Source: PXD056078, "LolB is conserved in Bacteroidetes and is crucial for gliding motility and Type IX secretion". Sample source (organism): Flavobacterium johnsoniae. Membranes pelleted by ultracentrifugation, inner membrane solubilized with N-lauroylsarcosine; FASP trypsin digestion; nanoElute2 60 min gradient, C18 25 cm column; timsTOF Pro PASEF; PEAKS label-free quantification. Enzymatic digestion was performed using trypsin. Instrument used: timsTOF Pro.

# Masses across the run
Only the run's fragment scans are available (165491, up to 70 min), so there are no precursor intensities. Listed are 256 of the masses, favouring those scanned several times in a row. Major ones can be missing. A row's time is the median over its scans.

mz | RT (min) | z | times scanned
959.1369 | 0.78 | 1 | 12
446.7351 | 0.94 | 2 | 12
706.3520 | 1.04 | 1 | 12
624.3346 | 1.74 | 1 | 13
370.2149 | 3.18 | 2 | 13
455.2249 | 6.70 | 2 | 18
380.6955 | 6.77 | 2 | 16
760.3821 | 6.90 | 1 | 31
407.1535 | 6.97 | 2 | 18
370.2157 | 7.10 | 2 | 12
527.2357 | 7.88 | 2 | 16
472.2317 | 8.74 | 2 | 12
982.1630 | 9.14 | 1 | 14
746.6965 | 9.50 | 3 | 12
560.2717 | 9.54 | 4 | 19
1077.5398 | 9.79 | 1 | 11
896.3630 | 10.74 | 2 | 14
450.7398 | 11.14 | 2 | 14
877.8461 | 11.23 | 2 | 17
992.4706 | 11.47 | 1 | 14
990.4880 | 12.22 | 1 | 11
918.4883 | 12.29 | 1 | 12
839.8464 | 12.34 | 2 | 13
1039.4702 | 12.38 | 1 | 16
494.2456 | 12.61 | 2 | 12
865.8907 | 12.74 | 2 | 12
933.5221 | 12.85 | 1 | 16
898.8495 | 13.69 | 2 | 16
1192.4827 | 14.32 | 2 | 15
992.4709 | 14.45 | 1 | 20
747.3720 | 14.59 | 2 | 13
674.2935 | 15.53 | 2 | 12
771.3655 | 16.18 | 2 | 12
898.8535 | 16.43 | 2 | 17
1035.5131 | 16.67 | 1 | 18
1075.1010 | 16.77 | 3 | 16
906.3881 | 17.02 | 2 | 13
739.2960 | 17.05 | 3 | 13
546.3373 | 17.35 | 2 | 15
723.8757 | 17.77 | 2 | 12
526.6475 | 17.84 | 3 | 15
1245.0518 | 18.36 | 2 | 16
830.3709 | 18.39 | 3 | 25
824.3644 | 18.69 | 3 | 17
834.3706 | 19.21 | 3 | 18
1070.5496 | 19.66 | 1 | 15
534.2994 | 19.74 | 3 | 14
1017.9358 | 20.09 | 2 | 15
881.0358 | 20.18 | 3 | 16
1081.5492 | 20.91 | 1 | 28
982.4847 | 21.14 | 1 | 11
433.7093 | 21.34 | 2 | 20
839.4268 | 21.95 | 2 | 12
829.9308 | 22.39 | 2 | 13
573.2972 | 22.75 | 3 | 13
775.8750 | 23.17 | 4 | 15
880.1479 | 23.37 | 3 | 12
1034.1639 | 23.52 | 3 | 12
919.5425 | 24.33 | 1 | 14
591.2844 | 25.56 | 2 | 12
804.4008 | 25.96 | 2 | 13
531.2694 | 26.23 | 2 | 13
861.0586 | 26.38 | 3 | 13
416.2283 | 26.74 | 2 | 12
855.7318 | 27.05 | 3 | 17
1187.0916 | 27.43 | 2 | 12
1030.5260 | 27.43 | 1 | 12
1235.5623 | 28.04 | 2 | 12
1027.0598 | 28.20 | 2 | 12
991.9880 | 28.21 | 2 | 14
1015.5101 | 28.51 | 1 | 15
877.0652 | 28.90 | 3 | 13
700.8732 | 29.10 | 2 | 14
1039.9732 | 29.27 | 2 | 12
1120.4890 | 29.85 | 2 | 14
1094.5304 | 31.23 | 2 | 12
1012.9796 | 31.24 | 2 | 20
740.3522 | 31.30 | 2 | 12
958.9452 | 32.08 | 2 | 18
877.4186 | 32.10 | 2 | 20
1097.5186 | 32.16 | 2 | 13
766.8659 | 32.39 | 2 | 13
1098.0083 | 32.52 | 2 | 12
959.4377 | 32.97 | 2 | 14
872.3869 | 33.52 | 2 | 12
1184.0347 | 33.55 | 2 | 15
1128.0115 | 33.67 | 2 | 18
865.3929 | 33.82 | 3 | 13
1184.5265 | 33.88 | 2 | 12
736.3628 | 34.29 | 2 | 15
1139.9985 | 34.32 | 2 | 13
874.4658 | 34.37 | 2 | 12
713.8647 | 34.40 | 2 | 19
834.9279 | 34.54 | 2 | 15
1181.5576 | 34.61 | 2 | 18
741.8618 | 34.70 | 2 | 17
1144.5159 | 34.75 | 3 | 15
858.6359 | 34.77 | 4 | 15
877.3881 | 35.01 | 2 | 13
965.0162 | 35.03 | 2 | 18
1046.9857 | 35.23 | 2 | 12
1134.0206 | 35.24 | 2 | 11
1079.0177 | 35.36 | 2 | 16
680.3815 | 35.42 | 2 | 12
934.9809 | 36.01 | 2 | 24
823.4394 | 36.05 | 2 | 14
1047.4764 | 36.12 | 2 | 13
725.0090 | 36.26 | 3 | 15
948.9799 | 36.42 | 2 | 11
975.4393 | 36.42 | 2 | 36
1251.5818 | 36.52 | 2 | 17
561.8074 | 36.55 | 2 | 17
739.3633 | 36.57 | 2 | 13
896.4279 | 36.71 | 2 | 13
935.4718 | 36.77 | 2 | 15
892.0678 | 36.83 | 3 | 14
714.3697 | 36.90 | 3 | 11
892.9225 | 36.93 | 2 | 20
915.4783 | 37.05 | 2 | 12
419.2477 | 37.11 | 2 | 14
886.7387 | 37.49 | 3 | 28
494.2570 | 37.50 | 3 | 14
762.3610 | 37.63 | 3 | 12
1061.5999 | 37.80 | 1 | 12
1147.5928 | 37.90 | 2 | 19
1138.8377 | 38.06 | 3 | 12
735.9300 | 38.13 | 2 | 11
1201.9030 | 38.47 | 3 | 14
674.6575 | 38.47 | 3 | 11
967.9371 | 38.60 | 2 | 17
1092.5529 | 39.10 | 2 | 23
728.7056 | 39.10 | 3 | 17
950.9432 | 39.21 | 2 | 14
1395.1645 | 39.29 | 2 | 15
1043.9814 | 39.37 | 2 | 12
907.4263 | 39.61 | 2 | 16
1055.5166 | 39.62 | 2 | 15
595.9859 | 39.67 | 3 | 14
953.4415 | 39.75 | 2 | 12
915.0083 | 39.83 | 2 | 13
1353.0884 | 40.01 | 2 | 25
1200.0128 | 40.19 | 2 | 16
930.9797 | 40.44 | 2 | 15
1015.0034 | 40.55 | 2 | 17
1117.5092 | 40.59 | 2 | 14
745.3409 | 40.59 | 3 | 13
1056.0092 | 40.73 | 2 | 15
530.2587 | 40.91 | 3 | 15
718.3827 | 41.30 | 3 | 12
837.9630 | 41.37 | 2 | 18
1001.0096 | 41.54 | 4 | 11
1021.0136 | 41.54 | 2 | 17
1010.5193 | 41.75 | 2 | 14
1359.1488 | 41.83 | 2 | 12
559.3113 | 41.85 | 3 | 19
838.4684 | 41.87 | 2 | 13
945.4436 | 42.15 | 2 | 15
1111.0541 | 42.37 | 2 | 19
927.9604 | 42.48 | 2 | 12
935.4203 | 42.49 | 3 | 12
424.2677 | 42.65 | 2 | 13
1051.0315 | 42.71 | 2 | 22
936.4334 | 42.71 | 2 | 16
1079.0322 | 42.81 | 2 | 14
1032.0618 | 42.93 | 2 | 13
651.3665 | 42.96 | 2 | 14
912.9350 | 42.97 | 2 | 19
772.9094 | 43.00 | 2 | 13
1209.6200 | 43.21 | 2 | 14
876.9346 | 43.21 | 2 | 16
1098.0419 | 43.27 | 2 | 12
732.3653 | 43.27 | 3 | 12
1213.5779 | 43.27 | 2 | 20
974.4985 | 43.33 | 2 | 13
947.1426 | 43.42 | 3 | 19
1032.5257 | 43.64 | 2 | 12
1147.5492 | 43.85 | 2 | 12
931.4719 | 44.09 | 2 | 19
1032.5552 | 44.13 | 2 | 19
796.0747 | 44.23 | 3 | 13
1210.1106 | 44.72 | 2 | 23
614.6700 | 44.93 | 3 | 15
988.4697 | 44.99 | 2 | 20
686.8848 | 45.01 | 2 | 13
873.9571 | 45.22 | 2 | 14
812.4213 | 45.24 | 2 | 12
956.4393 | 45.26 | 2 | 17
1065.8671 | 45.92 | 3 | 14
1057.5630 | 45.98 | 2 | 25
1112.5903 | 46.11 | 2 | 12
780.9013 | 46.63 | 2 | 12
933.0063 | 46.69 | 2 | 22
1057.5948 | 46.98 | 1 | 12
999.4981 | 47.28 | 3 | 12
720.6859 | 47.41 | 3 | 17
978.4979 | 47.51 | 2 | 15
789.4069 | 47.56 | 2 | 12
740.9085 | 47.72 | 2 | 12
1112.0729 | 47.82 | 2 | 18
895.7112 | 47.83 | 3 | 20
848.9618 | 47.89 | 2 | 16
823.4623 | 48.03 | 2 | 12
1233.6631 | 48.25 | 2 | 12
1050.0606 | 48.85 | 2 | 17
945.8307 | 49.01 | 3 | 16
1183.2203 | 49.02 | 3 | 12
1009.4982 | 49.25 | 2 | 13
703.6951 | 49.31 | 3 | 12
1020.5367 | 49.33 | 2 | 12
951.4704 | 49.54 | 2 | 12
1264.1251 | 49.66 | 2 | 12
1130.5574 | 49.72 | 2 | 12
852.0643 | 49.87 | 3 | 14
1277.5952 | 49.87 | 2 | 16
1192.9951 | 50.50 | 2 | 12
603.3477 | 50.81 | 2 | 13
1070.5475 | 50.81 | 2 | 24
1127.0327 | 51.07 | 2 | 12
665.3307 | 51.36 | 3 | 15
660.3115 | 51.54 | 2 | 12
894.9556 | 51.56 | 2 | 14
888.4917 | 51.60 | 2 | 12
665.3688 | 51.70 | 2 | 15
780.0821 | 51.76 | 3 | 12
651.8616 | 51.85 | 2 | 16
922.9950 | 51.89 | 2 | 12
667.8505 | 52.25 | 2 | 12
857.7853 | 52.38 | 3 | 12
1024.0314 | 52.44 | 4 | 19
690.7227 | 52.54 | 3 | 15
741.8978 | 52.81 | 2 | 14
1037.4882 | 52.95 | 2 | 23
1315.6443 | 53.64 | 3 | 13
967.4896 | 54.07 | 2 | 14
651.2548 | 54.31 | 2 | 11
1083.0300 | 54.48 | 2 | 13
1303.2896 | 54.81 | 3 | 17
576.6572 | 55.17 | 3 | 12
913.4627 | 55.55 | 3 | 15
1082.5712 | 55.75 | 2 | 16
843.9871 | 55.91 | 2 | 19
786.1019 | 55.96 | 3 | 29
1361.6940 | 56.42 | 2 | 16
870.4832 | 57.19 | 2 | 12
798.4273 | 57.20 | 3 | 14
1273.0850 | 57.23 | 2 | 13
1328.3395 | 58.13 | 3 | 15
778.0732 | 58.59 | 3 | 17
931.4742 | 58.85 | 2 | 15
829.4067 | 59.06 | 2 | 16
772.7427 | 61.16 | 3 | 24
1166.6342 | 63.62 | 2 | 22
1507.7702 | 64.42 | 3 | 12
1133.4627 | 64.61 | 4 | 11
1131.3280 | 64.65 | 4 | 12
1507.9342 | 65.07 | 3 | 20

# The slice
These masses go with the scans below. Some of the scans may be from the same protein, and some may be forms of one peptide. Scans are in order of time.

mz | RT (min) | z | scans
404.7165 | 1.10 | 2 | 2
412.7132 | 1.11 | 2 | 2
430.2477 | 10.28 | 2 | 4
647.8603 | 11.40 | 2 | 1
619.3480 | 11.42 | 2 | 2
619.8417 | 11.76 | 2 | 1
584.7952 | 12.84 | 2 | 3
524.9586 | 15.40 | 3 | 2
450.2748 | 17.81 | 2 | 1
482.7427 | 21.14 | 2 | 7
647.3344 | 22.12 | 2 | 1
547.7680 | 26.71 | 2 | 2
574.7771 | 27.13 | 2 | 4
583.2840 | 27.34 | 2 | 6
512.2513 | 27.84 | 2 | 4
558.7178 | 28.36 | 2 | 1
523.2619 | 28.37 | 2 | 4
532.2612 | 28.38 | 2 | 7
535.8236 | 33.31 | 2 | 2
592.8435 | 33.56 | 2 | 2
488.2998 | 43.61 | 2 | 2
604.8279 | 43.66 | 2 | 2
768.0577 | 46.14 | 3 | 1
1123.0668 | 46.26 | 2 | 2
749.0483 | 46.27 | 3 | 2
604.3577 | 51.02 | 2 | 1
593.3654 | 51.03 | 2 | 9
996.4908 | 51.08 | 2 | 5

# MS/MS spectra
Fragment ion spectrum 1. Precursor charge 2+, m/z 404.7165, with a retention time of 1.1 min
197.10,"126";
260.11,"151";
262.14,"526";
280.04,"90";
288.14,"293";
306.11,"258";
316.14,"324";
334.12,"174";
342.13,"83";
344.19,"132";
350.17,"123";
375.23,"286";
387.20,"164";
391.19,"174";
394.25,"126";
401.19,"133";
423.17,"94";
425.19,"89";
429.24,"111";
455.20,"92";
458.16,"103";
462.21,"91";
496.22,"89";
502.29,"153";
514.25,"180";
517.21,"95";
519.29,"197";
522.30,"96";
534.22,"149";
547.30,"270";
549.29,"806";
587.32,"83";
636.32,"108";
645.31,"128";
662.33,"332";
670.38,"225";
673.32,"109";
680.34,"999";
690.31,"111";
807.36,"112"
Candidate peptides: {"KMSSIDK": "high, 95%"}
Protein: Small ribosomal subunit protein uS2 (rpsB, A5FJG9)
Identified fragments: 680.34 = y6 | 549.29 = y5 | 262.14 = y2 | 662.33 = b6 | 375.23 = y3 | 547.30 = b5 | 306.11 = MSS internal | 645.31 = b6-NH3

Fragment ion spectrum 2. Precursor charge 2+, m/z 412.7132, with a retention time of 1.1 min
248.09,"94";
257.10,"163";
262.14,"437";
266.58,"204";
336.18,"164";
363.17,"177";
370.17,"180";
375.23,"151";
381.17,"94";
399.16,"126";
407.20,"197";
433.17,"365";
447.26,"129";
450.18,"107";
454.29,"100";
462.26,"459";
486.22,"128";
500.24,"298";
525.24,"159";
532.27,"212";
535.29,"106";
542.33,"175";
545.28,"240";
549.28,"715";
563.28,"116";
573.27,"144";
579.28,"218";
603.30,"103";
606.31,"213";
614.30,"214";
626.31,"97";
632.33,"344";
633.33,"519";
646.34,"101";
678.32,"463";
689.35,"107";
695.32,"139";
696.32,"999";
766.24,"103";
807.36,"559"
Relative to scan 1, this peptide measures about 15.99 Da heavier. Recurring here: that scan's y2, y3 and y5. Moved by the same mass: scan 1's b6 to 678.32, y6 to 696.32.
Candidate peptides: {"KM(ox)SSIDK": "very high, 99%"}
Protein: Small ribosomal subunit protein uS2 (rpsB, A5FJG9)
Identified fragments: 696.32 = y6 | 549.28 = y5 | 678.32 = b6 | 462.26 = y4 | 262.14 = y2 | 433.17 = b4-NH3 | 632.33 = y6-CH4SO | 545.28 = b5-H2O | 363.17 = b3 | 375.23 = y3 | 563.28 = b5 | 535.29 = a5

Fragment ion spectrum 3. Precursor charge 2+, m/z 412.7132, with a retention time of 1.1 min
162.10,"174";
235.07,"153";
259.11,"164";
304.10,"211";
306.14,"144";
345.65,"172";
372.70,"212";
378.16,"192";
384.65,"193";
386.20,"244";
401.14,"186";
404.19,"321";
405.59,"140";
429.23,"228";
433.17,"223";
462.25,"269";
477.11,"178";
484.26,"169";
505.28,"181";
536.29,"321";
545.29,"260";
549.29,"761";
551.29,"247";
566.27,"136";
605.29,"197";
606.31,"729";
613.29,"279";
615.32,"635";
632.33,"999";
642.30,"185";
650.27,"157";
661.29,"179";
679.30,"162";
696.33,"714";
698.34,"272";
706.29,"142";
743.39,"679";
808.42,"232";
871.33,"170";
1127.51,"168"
The same precursor as scan 2 and at about the same time. Recurring here: that scan's y4, y5 and y6.
Candidate peptides: {"KM(ox)SSIDK": "high, 95%"}
Protein: Small ribosomal subunit protein uS2 (rpsB, A5FJG9)
Identified fragments: 632.33 = y6-CH4SO | 549.29 = y5 | 696.33 = y6 | 404.19 = parent-NH3 2+ | 462.25 = y4 | 545.29 = b5-H2O | 386.20 = b4-CH4SO | 433.17 = b4-NH3 | 661.29 = b6-NH3 | 259.11 = b2-NH3 | 679.30 = y6-NH3

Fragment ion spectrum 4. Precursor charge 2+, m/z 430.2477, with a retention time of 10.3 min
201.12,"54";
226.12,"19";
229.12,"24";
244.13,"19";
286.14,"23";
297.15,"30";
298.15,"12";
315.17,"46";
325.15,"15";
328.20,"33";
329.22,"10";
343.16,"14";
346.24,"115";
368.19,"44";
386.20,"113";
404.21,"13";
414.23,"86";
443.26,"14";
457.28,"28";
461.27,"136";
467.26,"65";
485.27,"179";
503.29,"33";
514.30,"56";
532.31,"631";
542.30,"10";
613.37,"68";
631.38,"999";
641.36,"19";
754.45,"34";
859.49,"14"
Candidate peptides: {"DIVADKAK": "very high, 99%"}
Protein: Small ribosomal subunit protein uS2 (rpsB, A5FJG9)
Identified fragments: 631.38 = y6 | 532.31 = y5 | 461.27 = y4 | 346.24 = y3 | 386.20 = ADKA internal | 414.23 = VADK internal | 613.37 = y6-H2O | 514.30 = y5-H2O | 201.12 = a2 | 315.17 = ADK internal | 229.12 = b2 | 286.14 = VAD internal | 244.13 = DK internal | 443.26 = y4-H2O | 859.49 = parent | 329.22 = y3-NH3

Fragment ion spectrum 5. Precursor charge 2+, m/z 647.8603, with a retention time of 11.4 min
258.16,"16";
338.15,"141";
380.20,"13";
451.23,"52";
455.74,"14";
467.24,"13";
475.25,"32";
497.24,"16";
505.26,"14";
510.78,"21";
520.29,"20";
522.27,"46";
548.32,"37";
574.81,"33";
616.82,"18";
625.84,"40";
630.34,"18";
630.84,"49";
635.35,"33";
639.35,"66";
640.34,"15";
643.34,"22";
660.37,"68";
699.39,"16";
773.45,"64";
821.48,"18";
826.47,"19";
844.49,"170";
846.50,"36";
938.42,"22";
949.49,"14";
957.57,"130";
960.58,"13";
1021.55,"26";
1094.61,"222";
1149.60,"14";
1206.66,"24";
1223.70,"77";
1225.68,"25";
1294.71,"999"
Candidate peptides: {"AEHIAIK(cam)EAQK": "moderate, 75%"}
Protein: Small ribosomal subunit protein uS2 (rpsB, A5FJG9), if the peptide is right
Identified fragments: 1294.71 = parent | 1094.61 = y9 | 844.49 = y7 | 338.15 = b3 | 957.57 = y8 | 1223.70 = y10 | 660.37 = y5 | 639.35 = parent-NH3 2+ | 773.45 = y6 | 451.23 = b4 | 522.27 = b5 | 574.81 = b10 2+ | 635.35 = b6 | 475.25 = y4 | 1206.66 = y10-NH3 | 643.34 = y5-NH3 | 510.78 = b9 2+ | 826.47 = y7-H2O

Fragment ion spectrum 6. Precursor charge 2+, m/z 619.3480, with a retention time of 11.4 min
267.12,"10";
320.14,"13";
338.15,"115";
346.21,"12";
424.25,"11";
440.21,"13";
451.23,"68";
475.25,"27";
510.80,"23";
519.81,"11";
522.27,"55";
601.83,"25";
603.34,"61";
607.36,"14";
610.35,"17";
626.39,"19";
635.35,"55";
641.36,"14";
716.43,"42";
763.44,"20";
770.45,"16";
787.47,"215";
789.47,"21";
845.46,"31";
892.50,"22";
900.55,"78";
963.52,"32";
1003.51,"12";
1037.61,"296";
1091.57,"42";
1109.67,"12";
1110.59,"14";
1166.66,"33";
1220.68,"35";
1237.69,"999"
Candidate peptides: {"AEHIAIKEAQK": "very high, 99%"}
Protein: Small ribosomal subunit protein uS2 (rpsB, A5FJG9)
Identified fragments: 1237.69 = parent | 1037.61 = y9 | 787.47 = y7 | 338.15 = b3 | 900.55 = y8 | 451.23 = b4 | 603.34 = y5 | 635.35 = b6 | 522.27 = b5 | 716.43 = y6 | 1091.57 = b10 | 1166.66 = y10 | 963.52 = b9 | 475.25 = y4 | 510.80 = y9-NH3 2+ | 892.50 = b8 | 763.44 = b7 | 610.35 = parent-H2O 2+ | 770.45 = y7-NH3 | 607.36 = a6 | 320.14 = b3-H2O | 346.21 = y3

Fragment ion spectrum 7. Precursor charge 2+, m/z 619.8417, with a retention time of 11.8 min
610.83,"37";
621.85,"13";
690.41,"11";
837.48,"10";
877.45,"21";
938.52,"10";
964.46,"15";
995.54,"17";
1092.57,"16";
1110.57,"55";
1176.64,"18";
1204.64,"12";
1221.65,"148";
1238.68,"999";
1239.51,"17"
Candidate peptides: {"KDGTFNTLSKK": "high, 90%"}
Protein: Small ribosomal subunit protein uS2 (rpsB, A5FJG9)
Identified fragments: 1110.57 = y10 | 610.83 = parent-H2O 2+ | 877.45 = b8 | 995.54 = y9 | 1092.57 = b10 | 964.46 = b9 | 690.41 = y6 | 837.48 = y7 | 938.52 = y8

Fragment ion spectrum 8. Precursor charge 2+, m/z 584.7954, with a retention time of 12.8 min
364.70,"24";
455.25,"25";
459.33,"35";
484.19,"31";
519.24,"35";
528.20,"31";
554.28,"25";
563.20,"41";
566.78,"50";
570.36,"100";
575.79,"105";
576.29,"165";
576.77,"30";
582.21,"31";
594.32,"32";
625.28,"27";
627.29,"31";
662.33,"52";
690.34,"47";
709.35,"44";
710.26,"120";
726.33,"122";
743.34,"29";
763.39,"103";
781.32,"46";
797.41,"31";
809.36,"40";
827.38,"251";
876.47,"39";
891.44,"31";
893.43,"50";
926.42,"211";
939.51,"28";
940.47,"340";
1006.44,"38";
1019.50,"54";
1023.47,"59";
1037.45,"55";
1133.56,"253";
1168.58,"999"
Candidate peptides: {"IEEANEALKK and an aluminium ion in place of three protons (+23.958 Da), position not fixed by the fragments": "very low, 30%"}
Protein: Small ribosomal subunit protein uS2 (rpsB, A5FJG9), if the peptide is right
Identified fragments: 1168.58 = parent | 576.29 = parent-NH3 2+ | 710.26 = b6 | 575.79 = parent-H2O 2+ | 709.35 = y6-NH3 | 459.33 = y4 | 519.24 = y9-H2O 2+ | 594.32 = y5-H2O | 797.41 = y7

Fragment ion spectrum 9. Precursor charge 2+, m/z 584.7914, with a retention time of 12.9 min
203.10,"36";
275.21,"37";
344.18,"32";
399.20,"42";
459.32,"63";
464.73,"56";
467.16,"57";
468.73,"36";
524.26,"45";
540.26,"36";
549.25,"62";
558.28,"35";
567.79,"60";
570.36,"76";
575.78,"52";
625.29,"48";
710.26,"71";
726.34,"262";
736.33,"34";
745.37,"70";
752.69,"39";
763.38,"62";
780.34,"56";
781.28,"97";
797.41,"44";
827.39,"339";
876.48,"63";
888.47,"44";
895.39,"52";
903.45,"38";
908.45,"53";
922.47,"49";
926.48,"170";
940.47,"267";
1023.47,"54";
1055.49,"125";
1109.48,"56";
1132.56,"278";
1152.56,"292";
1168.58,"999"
Candidate peptides: {"IEEANEALKK plus an aluminium ion in place of three protons (+23.958 Da), site not determined": "low, 40%"}
Protein: Small ribosomal subunit protein uS2 (rpsB, A5FJG9), if the peptide is right
Identified fragments: 1168.58 = parent | 1055.49 = y9 | 781.28 = b7 | 710.26 = b6 | 908.45 = y8-H2O | 575.78 = parent-H2O 2+ | 797.41 = y7 | 399.20 = y7 2+ | 275.21 = y2 | 344.18 = a3

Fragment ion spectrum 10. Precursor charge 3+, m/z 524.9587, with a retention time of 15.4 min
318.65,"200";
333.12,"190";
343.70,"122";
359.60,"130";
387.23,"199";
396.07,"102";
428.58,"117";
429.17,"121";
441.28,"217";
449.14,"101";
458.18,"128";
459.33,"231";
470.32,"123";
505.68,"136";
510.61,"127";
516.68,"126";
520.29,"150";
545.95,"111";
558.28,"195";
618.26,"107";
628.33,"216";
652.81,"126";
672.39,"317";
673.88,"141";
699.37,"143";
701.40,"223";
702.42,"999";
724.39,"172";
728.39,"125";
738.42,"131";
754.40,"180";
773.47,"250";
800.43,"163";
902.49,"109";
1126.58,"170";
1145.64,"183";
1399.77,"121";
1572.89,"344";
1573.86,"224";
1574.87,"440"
Candidate peptides: {"(cam)-TAAKIEEANEALKK": "very low, 25%", "TAAK(cam)IEEANEALKK": "very low, 10%"}
The peaks do not settle the modification site.
Protein: Small ribosomal subunit protein uS2 (rpsB, A5FJG9), if the peptide is right
Identified fragments under the best match: 702.42 = y6 | 672.39 = y12 2+ | 773.47 = y7 | 459.33 = y4 | 387.23 = y7 2+ | 800.43 = b7 | 902.49 = y8

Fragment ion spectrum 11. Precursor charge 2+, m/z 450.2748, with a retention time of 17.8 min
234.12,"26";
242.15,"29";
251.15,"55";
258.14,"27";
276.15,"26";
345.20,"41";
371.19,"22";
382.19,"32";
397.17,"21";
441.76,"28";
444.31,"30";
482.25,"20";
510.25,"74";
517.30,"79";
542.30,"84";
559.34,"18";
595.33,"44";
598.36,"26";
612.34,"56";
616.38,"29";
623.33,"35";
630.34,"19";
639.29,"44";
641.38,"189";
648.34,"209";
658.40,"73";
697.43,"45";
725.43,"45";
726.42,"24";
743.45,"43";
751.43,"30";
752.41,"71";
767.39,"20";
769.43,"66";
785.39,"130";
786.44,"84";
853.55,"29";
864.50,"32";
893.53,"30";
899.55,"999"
Candidate peptides: {"LQVDRLR": "very high, 99%"}
Protein: Small ribosomal subunit protein uS2 (rpsB, A5FJG9)
Identified fragments: 899.55 = parent | 641.38 = y5-NH3 | 786.44 = y6 | 542.30 = y4-NH3 | 658.40 = y5 | 769.43 = y6-NH3 | 612.34 = b5 | 725.43 = b6 | 595.33 = b5-NH3 | 444.31 = y3 | 242.15 = b2 | 441.76 = parent-NH3 2+ | 559.34 = y4
Another precursor seems to contribute: LHMAGIEK (2+, m/z 449.75): 251.15 = b2 | 276.15 = y2 | 382.19 = b3 | 510.25 = b5 | 517.30 = y5 | 623.33 = b6 | 648.34 = y6 | 785.39 = y7

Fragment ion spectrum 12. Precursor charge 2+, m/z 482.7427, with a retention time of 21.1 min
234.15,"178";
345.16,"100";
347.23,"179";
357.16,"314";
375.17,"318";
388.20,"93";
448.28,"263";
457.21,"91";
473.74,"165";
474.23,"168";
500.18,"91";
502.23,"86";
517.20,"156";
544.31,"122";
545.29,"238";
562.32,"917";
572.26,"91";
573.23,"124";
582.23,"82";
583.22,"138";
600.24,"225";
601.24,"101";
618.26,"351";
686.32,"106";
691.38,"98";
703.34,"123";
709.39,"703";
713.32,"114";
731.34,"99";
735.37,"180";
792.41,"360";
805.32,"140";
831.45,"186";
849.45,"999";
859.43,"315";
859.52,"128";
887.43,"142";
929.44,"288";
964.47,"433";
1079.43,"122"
Candidate peptides: {"DGT(-h2o)FNTLSK": "moderate, 80%", "D(-h2o)GTFNTLSK": "very low, 10%"}
The peaks do not settle the modification site.
Protein: Small ribosomal subunit protein uS2 (rpsB, A5FJG9)
Identified fragments under the best match: 849.45 = y8 | 562.32 = y5 | 709.39 = y6 | 964.47 = parent | 618.26 = b6 | 448.28 = y4 | 545.29 = y5-NH3 | 600.24 = b6-H2O | 831.45 = y8-H2O | 347.23 = y3 | 234.15 = y2 | 473.74 = parent-H2O 2+ | 517.20 = b5 | 703.34 = a7 | 544.31 = y5-H2O | 713.32 = b7-H2O | 731.34 = b7 | 691.38 = y6-H2O | 388.20 = y7-NH3 2+ | 500.18 = b5-NH3

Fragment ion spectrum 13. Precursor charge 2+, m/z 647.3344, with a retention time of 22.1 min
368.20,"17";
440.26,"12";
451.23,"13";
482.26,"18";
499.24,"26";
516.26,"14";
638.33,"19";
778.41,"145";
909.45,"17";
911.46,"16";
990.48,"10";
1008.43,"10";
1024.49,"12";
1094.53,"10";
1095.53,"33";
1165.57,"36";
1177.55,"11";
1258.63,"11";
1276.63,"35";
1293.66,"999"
Candidate peptides: {"KAANMPYITER": "high, 90%"}
Protein: Small ribosomal subunit protein uS2 (rpsB, A5FJG9)
Identified fragments: 1293.66 = parent | 778.41 = y6 | 1165.57 = y10 | 499.24 = b5-NH3 | 638.33 = parent-H2O 2+ | 368.20 = b4-NH3 | 909.45 = y7 | 516.26 = b5 | 1094.53 = y9

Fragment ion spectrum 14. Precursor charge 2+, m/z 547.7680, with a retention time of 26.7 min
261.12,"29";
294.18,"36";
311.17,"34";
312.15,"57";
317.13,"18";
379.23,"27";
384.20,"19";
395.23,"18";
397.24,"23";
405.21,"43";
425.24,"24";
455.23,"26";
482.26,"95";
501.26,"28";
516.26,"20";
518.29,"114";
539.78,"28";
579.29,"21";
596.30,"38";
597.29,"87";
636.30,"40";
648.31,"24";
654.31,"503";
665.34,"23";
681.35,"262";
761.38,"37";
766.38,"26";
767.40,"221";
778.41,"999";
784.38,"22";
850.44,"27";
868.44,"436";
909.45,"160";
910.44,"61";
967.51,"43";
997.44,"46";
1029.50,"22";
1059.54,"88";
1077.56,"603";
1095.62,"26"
Relative to scan 13, this peptide measures about 199.13 Da lighter. Shared peaks include scan 13's y6 and y7. Shifted by that mass: that scan's b5 to 317.13 (b3 here).
Candidate peptides: {"ANMPYITER": "very high, 99%"}
Protein: Small ribosomal subunit protein uS2 (rpsB, A5FJG9)
Identified fragments: 778.41 = y6 | 681.35 = y5 | 909.45 = y7 | 518.29 = y4 | 405.21 = y3 | 761.38 = y6-NH3 | 501.26 = y4-NH3 | 455.23 = y7 2+ | 317.13 = b3

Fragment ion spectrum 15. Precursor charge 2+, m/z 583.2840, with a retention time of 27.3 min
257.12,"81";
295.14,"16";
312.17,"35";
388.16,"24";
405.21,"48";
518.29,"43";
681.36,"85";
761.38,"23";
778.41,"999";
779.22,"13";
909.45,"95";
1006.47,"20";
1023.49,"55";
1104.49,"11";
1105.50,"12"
Compared with scan 14, the neutral mass is about 71.03 Da heavier. The peaks in common include scan 14's y3, y4, y5, y6 and y7. Shifted by that mass: scan 14's b3 to 388.16 (b4 here).
Candidate peptides: {"AANMPYITER": "very high, 99%"}
Protein: Small ribosomal subunit protein uS2 (rpsB, A5FJG9)
Identified fragments: 778.41 = y6 | 909.45 = y7 | 681.36 = y5 | 257.12 = b3 | 1023.49 = y8 | 405.21 = y3 | 518.29 = y4 | 388.16 = b4 | 761.38 = y6-NH3 | 1006.47 = y8-NH3

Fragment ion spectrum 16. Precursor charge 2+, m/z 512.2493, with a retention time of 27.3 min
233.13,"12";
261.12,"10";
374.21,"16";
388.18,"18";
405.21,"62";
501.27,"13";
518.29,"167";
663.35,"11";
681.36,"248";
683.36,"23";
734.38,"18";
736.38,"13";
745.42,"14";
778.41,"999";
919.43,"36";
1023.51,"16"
Compared with scan 14, the neutral mass is about 71.04 Da lighter. Shared peaks include that scan's y3, y4, y5 and y6.
Candidate peptides: {"NMPYITER": "very high, 99%"}
Protein: Small ribosomal subunit protein uS2 (rpsB, A5FJG9)
Identified fragments: 778.41 = y6 | 681.36 = y5 | 518.29 = y4 | 405.21 = y3 | 388.18 = y3-NH3 | 374.21 = PYI internal | 501.27 = y4-NH3 | 663.35 = y5-H2O | 261.12 = PY internal

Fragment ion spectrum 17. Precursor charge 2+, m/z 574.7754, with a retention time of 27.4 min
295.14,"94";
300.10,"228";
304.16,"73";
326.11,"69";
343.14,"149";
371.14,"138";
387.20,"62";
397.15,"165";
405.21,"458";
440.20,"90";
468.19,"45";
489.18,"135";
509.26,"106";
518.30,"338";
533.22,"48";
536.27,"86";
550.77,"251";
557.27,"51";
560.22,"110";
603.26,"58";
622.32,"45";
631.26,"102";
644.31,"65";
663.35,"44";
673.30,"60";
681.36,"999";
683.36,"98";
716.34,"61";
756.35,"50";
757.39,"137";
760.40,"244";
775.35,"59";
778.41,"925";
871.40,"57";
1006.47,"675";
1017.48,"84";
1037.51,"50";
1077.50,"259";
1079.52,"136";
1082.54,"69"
Compared with scan 15, this peptide measures about 17.02 Da lighter. Shared peaks include that scan's y3, y4, y5 and y6. Shifted by that mass: that scan's b4 to 371.14, y8 to 1006.47.
Candidate peptides: {"AAN(-nh3)MPYITER": "moderate, 75%"}
Protein: Small ribosomal subunit protein uS2 (rpsB, A5FJG9), if the peptide is right
Identified fragments: 681.36 = y5 | 778.41 = y6 | 1006.47 = y8 | 405.21 = y3 | 518.30 = y4 | 1077.50 = y9 | 760.40 = y6-H2O | 300.10 = AN(-nh3)M internal | 397.15 = AN(-nh3)MP internal | 343.14 = a4 | 371.14 = b4 | 489.18 = N(-nh3)MPY internal | 631.26 = b6 | 440.20 = a5 | 304.16 = y2 | 326.11 = N(-nh3)MP internal | 387.20 = y3-H2O | 603.26 = a6 | 468.19 = b5 | 663.35 = y5-H2O

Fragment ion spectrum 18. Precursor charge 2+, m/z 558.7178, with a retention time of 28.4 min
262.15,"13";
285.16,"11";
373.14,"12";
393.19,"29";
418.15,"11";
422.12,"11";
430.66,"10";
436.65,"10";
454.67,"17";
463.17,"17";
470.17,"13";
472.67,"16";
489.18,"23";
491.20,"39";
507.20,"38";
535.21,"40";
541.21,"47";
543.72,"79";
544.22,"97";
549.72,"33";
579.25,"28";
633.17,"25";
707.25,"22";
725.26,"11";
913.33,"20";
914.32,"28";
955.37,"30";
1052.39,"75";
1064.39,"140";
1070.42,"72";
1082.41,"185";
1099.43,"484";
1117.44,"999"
Candidate peptides: not identified

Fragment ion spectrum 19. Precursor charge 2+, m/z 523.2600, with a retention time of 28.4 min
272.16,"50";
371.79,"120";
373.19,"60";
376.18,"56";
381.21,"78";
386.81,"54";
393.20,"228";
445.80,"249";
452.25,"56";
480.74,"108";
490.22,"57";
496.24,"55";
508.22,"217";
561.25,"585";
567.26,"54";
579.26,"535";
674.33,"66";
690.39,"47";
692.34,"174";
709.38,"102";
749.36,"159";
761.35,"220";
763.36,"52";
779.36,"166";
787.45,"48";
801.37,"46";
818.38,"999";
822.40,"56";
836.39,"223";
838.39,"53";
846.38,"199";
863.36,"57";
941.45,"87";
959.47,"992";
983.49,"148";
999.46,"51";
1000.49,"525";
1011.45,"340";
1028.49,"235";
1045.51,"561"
Candidate peptides: no reliable match

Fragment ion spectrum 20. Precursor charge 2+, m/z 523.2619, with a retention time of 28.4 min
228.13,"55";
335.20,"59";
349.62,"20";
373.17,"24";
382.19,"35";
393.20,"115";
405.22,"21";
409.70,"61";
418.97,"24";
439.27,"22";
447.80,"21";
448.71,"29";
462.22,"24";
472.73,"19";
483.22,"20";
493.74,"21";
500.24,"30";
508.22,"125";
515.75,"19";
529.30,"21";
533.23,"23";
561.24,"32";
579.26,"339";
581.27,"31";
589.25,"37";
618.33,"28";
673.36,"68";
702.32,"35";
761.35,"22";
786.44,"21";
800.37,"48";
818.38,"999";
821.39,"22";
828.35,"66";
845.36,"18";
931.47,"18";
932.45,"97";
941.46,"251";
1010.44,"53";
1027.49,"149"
Candidate peptides: {"NLGS(-h2o)IADMSR": "high, 85%"}
Protein: Small ribosomal subunit protein uS2 (rpsB, A5FJG9)
Identified fragments: 818.38 = y8 | 579.26 = y5 | 508.22 = y4 | 393.20 = y3 | 409.70 = y8 2+ | 228.13 = b2 | 800.37 = y8-H2O | 561.24 = y5-H2O | 761.35 = y7 | 931.47 = y9

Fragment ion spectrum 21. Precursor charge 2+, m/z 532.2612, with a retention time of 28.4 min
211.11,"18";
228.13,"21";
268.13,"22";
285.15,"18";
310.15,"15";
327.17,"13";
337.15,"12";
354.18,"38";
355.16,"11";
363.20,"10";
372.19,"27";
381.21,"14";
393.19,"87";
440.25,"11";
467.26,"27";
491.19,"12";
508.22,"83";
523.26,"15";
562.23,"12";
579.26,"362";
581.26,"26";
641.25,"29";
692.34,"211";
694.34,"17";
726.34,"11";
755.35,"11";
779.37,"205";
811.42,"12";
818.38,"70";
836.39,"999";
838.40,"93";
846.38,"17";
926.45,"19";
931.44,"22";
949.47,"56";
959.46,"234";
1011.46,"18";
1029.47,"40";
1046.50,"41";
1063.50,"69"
Relative to scan 20, this peptide measures about 18.00 Da heavier. Recurring here: that scan's b2, y3, y4 and y5. Moved by the same mass: scan 20's y8 to 836.39, y9 to 949.47.
Candidate peptides: {"NLGSIADMSR": "very high, 99%"}
Protein: Small ribosomal subunit protein uS2 (rpsB, A5FJG9)
Identified fragments: 836.39 = y8 | 579.26 = y5 | 692.34 = y6 | 779.37 = y7 | 393.19 = y3 | 508.22 = y4 | 818.38 = y8-H2O | 949.47 = y9 | 354.18 = b4-H2O | 467.26 = b5-H2O | 372.19 = b4 | 268.13 = b3-NH3 | 228.13 = b2 | 211.11 = b2-NH3 | 285.15 = b3 | 523.26 = parent-H2O 2+ | 491.19 = y4-NH3 | 562.23 = y5-NH3 | 355.16 = b4-NH3

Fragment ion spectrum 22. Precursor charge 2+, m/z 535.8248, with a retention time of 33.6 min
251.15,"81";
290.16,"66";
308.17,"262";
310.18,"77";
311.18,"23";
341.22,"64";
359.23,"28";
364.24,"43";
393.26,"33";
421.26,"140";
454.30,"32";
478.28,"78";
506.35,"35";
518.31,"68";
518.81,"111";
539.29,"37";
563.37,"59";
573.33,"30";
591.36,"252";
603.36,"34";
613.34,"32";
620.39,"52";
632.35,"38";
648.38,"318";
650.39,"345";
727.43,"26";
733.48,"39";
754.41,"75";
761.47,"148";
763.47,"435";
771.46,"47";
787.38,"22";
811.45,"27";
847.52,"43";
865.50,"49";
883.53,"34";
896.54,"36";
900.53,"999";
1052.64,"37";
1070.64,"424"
Candidate peptides: {"GIHIINLYK": "very high, 99%"}
Protein: Small ribosomal subunit protein uS2 (rpsB, A5FJG9)
Identified fragments: 900.53 = y7 | 763.47 = y6 | 1070.64 = parent | 650.39 = y5 | 648.38 = b6 | 308.17 = b3 | 761.47 = b7 | 421.26 = b4 | 251.15 = IH internal | 478.28 = HIIN internal | 310.18 = y2 | 290.16 = b3-H2O | 341.22 = IIN internal | 620.39 = a6 | 364.24 = IHI internal | 393.26 = a4 | 454.30 = IINL internal

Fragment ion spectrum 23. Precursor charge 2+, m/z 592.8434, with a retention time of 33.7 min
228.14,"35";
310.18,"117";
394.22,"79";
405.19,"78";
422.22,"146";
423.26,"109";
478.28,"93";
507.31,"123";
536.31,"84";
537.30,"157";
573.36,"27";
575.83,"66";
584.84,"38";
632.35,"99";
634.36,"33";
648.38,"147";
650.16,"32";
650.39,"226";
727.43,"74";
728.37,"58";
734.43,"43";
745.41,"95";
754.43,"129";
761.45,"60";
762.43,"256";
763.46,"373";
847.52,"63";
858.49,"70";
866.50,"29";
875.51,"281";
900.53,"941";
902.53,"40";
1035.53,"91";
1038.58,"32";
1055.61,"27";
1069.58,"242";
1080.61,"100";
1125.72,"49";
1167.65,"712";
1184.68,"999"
Against scan 22, this peptide measures about 114.04 Da heavier. Shared peaks include that scan's y2, y5 and y7. Moved by the same mass: that scan's b3 to 422.22 (b4 here), b6 to 762.43 (b7 here), b7 to 875.51 (b8 here).
Candidate peptides: {"NGIHIINLYK": "very high, 99%"}
Protein: Small ribosomal subunit protein uS2 (rpsB, A5FJG9)
Identified fragments: 1184.68 = parent | 900.53 = y7 | 875.51 = b8 | 762.43 = b7 | 650.39 = y5 | 537.30 = y4 | 648.38 = b6 | 422.22 = b4 | 507.31 = y8 2+ | 310.18 = y2 | 423.26 = y3 | 745.41 = b7-NH3 | 478.28 = HIIN internal | 394.22 = a4 | 405.19 = b4-NH3 | 858.49 = b8-NH3 | 847.52 = a8 | 1038.58 = b9

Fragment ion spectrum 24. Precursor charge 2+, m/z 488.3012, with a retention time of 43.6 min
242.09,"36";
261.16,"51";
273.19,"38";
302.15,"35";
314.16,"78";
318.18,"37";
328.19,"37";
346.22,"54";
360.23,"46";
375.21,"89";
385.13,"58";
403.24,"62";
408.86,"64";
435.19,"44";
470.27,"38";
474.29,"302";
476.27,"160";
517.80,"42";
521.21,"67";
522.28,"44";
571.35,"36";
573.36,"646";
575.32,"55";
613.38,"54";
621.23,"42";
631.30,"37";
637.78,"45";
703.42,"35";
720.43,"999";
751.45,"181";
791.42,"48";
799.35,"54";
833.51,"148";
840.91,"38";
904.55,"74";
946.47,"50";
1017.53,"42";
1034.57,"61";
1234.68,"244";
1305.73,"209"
Candidate peptides: {"AALFVVDIK": "very high, 99%"}
Protein: Small ribosomal subunit protein uS2 (rpsB, A5FJG9)
Identified fragments: 720.43 = y6 | 573.36 = y5 | 474.29 = y4 | 833.51 = y7 | 904.55 = y8 | 403.24 = b4 | 261.16 = LF internal | 360.23 = LFV internal | 328.19 = VDI internal

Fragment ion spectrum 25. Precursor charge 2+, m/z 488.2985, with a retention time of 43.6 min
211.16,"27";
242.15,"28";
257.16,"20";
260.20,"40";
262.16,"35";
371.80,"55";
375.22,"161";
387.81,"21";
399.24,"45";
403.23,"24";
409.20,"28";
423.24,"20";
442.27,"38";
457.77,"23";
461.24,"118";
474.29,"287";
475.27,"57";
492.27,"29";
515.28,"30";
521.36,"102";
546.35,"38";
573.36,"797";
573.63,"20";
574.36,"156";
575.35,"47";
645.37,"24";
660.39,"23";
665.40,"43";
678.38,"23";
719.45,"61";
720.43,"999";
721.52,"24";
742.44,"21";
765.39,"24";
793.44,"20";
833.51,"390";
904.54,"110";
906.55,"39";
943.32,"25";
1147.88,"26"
The same precursor as scan 24 and at about the same time. The peaks in common include scan 24's b4, y4, y5, y6, y7 and y8.
Candidate peptides: {"AALFVVDIK": "very high, 99%"}
Protein: Small ribosomal subunit protein uS2 (rpsB, A5FJG9)
Identified fragments: 720.43 = y6 | 573.36 = y5 | 833.51 = y7 | 474.29 = y4 | 375.22 = y3 | 461.24 = FVVD internal | 904.54 = y8 | 260.20 = y2 | 403.23 = b4

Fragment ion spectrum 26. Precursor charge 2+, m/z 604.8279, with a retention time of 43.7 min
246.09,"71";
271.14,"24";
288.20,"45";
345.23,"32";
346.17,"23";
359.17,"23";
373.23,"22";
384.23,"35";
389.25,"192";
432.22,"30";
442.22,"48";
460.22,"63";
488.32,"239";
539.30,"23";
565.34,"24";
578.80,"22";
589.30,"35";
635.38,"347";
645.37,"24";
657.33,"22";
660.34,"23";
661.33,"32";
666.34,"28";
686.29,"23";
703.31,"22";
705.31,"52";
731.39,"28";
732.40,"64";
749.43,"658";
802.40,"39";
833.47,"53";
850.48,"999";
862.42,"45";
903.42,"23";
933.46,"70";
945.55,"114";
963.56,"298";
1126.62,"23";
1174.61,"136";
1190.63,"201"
Candidate peptides: {"GGMLTNFVTIR": "very high, 99%"}
Protein: Small ribosomal subunit protein uS2 (rpsB, A5FJG9)
Identified fragments: 850.48 = y7 | 749.43 = y6 | 635.38 = y5 | 963.56 = y8 | 488.32 = y4 | 389.25 = y3 | 945.55 = y8-H2O | 246.09 = b3 | 732.40 = y6-NH3 | 460.22 = b5 | 442.22 = b5-H2O | 288.20 = y2 | 802.40 = b8-H2O | 703.31 = b7-H2O

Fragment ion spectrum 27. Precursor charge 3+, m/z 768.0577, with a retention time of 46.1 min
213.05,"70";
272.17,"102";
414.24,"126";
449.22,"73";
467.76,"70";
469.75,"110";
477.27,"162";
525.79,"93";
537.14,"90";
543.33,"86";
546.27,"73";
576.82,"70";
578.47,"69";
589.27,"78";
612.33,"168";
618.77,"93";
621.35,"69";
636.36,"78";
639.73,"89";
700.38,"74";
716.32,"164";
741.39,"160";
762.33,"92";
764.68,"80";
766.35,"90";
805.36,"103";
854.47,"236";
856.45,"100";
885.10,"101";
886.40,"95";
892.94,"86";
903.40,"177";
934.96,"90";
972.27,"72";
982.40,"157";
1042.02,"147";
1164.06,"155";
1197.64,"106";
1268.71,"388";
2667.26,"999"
Candidate peptides: {"EAQK(cam)LNIPVFAMVDTNSDPR": "very low, 25%", "(cam)-EAQKLNIPVFAMVDTNSDPR": "very low, 10%"}
The peaks do not settle the modification site.
Protein: Small ribosomal subunit protein uS2 (rpsB, A5FJG9), if the peptide is right
Identified fragments under the best match: 1268.71 = b11 | 854.47 = b7 | 716.32 = y13-NH3 2+ | 741.39 = b6 | 272.17 = y2 | 886.40 = y8-NH3 | 525.79 = b9 2+ | 700.38 = b12 2+ | 546.27 = PVFAM internal | 467.76 = b8-NH3 2+

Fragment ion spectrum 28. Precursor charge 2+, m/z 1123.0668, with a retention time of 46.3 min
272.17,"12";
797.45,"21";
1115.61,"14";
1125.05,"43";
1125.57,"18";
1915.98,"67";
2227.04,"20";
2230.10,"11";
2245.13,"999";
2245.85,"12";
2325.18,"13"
Candidate peptides: {"EAQKLNIPVFAMVDTNSDPR": "low, 60%"}
Protein: Small ribosomal subunit protein uS2 (rpsB, A5FJG9), if the peptide is right
Identified fragments: 2245.13 = parent | 797.45 = b7 | 272.17 = y2

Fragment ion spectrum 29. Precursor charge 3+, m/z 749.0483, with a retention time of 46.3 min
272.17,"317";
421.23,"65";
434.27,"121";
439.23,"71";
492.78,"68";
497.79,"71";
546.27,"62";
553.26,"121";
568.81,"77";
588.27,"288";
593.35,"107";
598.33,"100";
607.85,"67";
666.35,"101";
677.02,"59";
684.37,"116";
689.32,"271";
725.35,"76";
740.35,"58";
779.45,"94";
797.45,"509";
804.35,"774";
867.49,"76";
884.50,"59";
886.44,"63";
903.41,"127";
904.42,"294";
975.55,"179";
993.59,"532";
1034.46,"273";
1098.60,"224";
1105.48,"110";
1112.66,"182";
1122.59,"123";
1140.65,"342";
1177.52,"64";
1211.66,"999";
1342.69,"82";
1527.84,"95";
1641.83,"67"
Candidate peptides: {"EAQKLNIPVFAMVDTNSDPR": "very high, 99%"}
Protein: Small ribosomal subunit protein uS2 (rpsB, A5FJG9)
Identified fragments: 1211.66 = b11 | 804.35 = y7 | 993.59 = b9 | 797.45 = b7 | 1140.65 = b10 | 272.17 = y2 | 588.27 = y5 | 1034.46 = y9 | 689.32 = y6 | 975.55 = b9-H2O | 903.41 = y8 | 553.26 = y10 2+ | 684.37 = b6 | 666.35 = b6-H2O | 779.45 = b7-H2O | 439.23 = b4-H2O | 886.44 = y16-NH3 2+

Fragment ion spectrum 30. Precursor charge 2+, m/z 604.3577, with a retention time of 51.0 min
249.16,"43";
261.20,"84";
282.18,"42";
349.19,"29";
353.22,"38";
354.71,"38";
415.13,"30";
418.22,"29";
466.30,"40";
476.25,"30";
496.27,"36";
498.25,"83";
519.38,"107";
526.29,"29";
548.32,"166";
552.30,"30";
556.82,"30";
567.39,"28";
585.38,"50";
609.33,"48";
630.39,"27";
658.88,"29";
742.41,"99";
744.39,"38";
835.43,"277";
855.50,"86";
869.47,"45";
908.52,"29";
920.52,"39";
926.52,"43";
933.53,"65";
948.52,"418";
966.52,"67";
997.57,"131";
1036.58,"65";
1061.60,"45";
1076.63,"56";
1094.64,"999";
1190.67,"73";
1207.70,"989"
Candidate peptides: {"LPAALFVVDIK with a sodium ion in place of a proton (+21.982 Da); the site is not settled": "high, 90%"}
Protein: Small ribosomal subunit protein uS2 (rpsB, A5FJG9)
Identified fragments: 1094.64 = y10 | 1207.70 = parent | 948.52 = b9 | 997.57 = y9 | 742.41 = y6 | 855.50 = y7 | 1076.63 = y10-H2O | 1061.60 = b10 | 926.52 = y8 | 282.18 = b3 | 466.30 = b5 | 920.52 = a9 | 353.22 = b4 | 496.27 = y4 | 908.52 = y8-H2O

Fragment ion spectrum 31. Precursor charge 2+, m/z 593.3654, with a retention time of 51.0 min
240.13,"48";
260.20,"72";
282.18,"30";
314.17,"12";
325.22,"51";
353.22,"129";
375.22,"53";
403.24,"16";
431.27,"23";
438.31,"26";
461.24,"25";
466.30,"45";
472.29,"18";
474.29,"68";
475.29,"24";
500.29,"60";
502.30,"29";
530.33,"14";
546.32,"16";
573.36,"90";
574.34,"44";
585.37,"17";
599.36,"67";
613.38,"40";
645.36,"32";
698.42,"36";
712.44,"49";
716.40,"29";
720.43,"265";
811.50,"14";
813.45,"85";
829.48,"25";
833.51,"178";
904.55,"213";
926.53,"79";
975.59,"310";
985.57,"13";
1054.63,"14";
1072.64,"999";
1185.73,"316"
Compared with scan 30, the neutral mass is about 21.98 Da lighter. Shared peaks include that scan's b3, b4 and b5. Shifted by that mass: that scan's b9 to 926.53, y4 to 474.29, y6 to 720.43, y7 to 833.51, y8 to 904.55.
Candidate peptides: {"LPAALFVVDIK": "very high, 99%"}
Protein: Small ribosomal subunit protein uS2 (rpsB, A5FJG9)
Identified fragments: 1072.64 = y10 | 1185.73 = parent | 975.59 = y9 | 720.43 = y6 | 904.55 = y8 | 833.51 = y7 | 353.22 = b4 | 573.36 = y5 | 926.53 = b9 | 260.20 = y2 | 474.29 = y4 | 599.36 = PAALFV internal | 500.29 = PAALF internal | 375.22 = y3 | 325.22 = a4 | 712.44 = b7 | 240.13 = PAA internal | 466.30 = b5 | 613.38 = b6 | 282.18 = b3 | 438.31 = a5 | 461.24 = FVVD internal | 431.27 = ALFV internal | 403.24 = AALF internal | 1054.63 = y10-H2O | 811.50 = b8 | 314.17 = VVD internal

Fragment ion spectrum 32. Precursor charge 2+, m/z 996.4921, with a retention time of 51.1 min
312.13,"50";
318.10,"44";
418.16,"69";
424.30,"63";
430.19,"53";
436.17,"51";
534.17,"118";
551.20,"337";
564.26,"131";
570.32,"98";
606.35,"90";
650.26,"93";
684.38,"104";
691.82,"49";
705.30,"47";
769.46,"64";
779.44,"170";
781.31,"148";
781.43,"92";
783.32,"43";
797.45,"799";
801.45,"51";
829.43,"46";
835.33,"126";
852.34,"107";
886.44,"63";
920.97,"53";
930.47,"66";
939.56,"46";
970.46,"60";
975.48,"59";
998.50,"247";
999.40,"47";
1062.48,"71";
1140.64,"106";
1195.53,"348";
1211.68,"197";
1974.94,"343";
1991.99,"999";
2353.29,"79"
Relative to scan 29, the neutral mass is about 253.15 Da lighter. Shared peaks include scan 29's b7, b10 and b11. Shifted by that mass: scan 29's y6 to 436.17 (y4 here), y7 to 551.20 (y5 here), y8 to 650.26 (y6 here), y9 to 781.31 (y7 here).
Candidate peptides: {"EAQKLNIPVFAMVDTNSD": "very high, 99%"}
Protein: Small ribosomal subunit protein uS2 (rpsB, A5FJG9)
Identified fragments: 797.45 = b7 | 1195.53 = y11 | 551.20 = y5 | 1211.68 = b11 | 779.44 = b7-H2O | 781.31 = y7 | 534.17 = y5-NH3 | 852.34 = y8 | 1140.64 = b10 | 570.32 = b5 | 650.26 = y6 | 606.35 = b11 2+ | 418.16 = y4-H2O | 920.97 = b17-H2O 2+ | 430.19 = VDTN internal | 436.17 = y4 | 999.40 = y9 | 829.43 = b15 2+ | 318.10 = y3-NH3

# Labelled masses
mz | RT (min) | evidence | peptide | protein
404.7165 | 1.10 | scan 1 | KMSSIDK | rpsB
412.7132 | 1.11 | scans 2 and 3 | KM(ox)SSIDK | rpsB
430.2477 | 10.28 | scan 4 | DIVADKAK | rpsB
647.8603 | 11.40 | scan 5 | AEHIAIK(cam)EAQK (uncertain) | rpsB, if the peptide is right
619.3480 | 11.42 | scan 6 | AEHIAIKEAQK | rpsB
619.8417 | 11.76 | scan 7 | KDGTFNTLSKK | rpsB
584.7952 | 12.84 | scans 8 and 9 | IEEANEALKK with an aluminium ion in place of three protons (+23.958 Da) (unlocalised) (only a guess) | rpsB, if the peptide is right
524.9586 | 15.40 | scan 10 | (cam)-TAAKIEEANEALKK (only a guess) | rpsB, if the peptide is right
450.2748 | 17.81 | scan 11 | LQVDRLR | rpsB
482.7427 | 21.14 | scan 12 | DGT(-h2o)FNTLSK (site uncertain) | rpsB
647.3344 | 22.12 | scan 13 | KAANMPYITER | rpsB
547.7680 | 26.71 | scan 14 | ANMPYITER | rpsB
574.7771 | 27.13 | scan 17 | AAN(-nh3)MPYITER (uncertain) | rpsB, if the peptide is right
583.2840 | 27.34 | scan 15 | AANMPYITER | rpsB
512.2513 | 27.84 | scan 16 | NMPYITER | rpsB
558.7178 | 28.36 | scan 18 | unlabelled | -
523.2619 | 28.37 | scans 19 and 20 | NLGS(-h2o)IADMSR | rpsB
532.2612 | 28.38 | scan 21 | NLGSIADMSR | rpsB
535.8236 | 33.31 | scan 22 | GIHIINLYK | rpsB
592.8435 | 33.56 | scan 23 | NGIHIINLYK | rpsB
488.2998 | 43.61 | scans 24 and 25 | AALFVVDIK | rpsB
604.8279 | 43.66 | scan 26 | GGMLTNFVTIR | rpsB
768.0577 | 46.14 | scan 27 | EAQK(cam)LNIPVFAMVDTNSDPR (only a guess) | rpsB, if the peptide is right
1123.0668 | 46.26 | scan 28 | EAQKLNIPVFAMVDTNSDPR (uncertain) | rpsB, if the peptide is right
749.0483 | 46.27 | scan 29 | EAQKLNIPVFAMVDTNSDPR | rpsB
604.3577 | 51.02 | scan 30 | LPAALFVVDIK with a sodium ion in place of a proton (+21.982 Da) (unlocalised) | rpsB
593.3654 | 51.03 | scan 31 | LPAALFVVDIK | rpsB
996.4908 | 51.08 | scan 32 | EAQKLNIPVFAMVDTNSD | rpsB

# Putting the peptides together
- Scans 1, 2, 3, 4, 6, 7, 11, 12, 13, 14, 15, 16, 20, 21, 22, 23, 24, 25, 26, 29, 30, 31 and 32: 18 peptides of Small ribosomal subunit protein uS2 (rpsB, A5FJG9). These scans cover residues 37-46, 79-96, 99-109, 114-120, 123-133, 136-142 and 148-195 of its 254 residues. Scans 5, 8, 9, 10, 17, 27 and 28 may belong here too.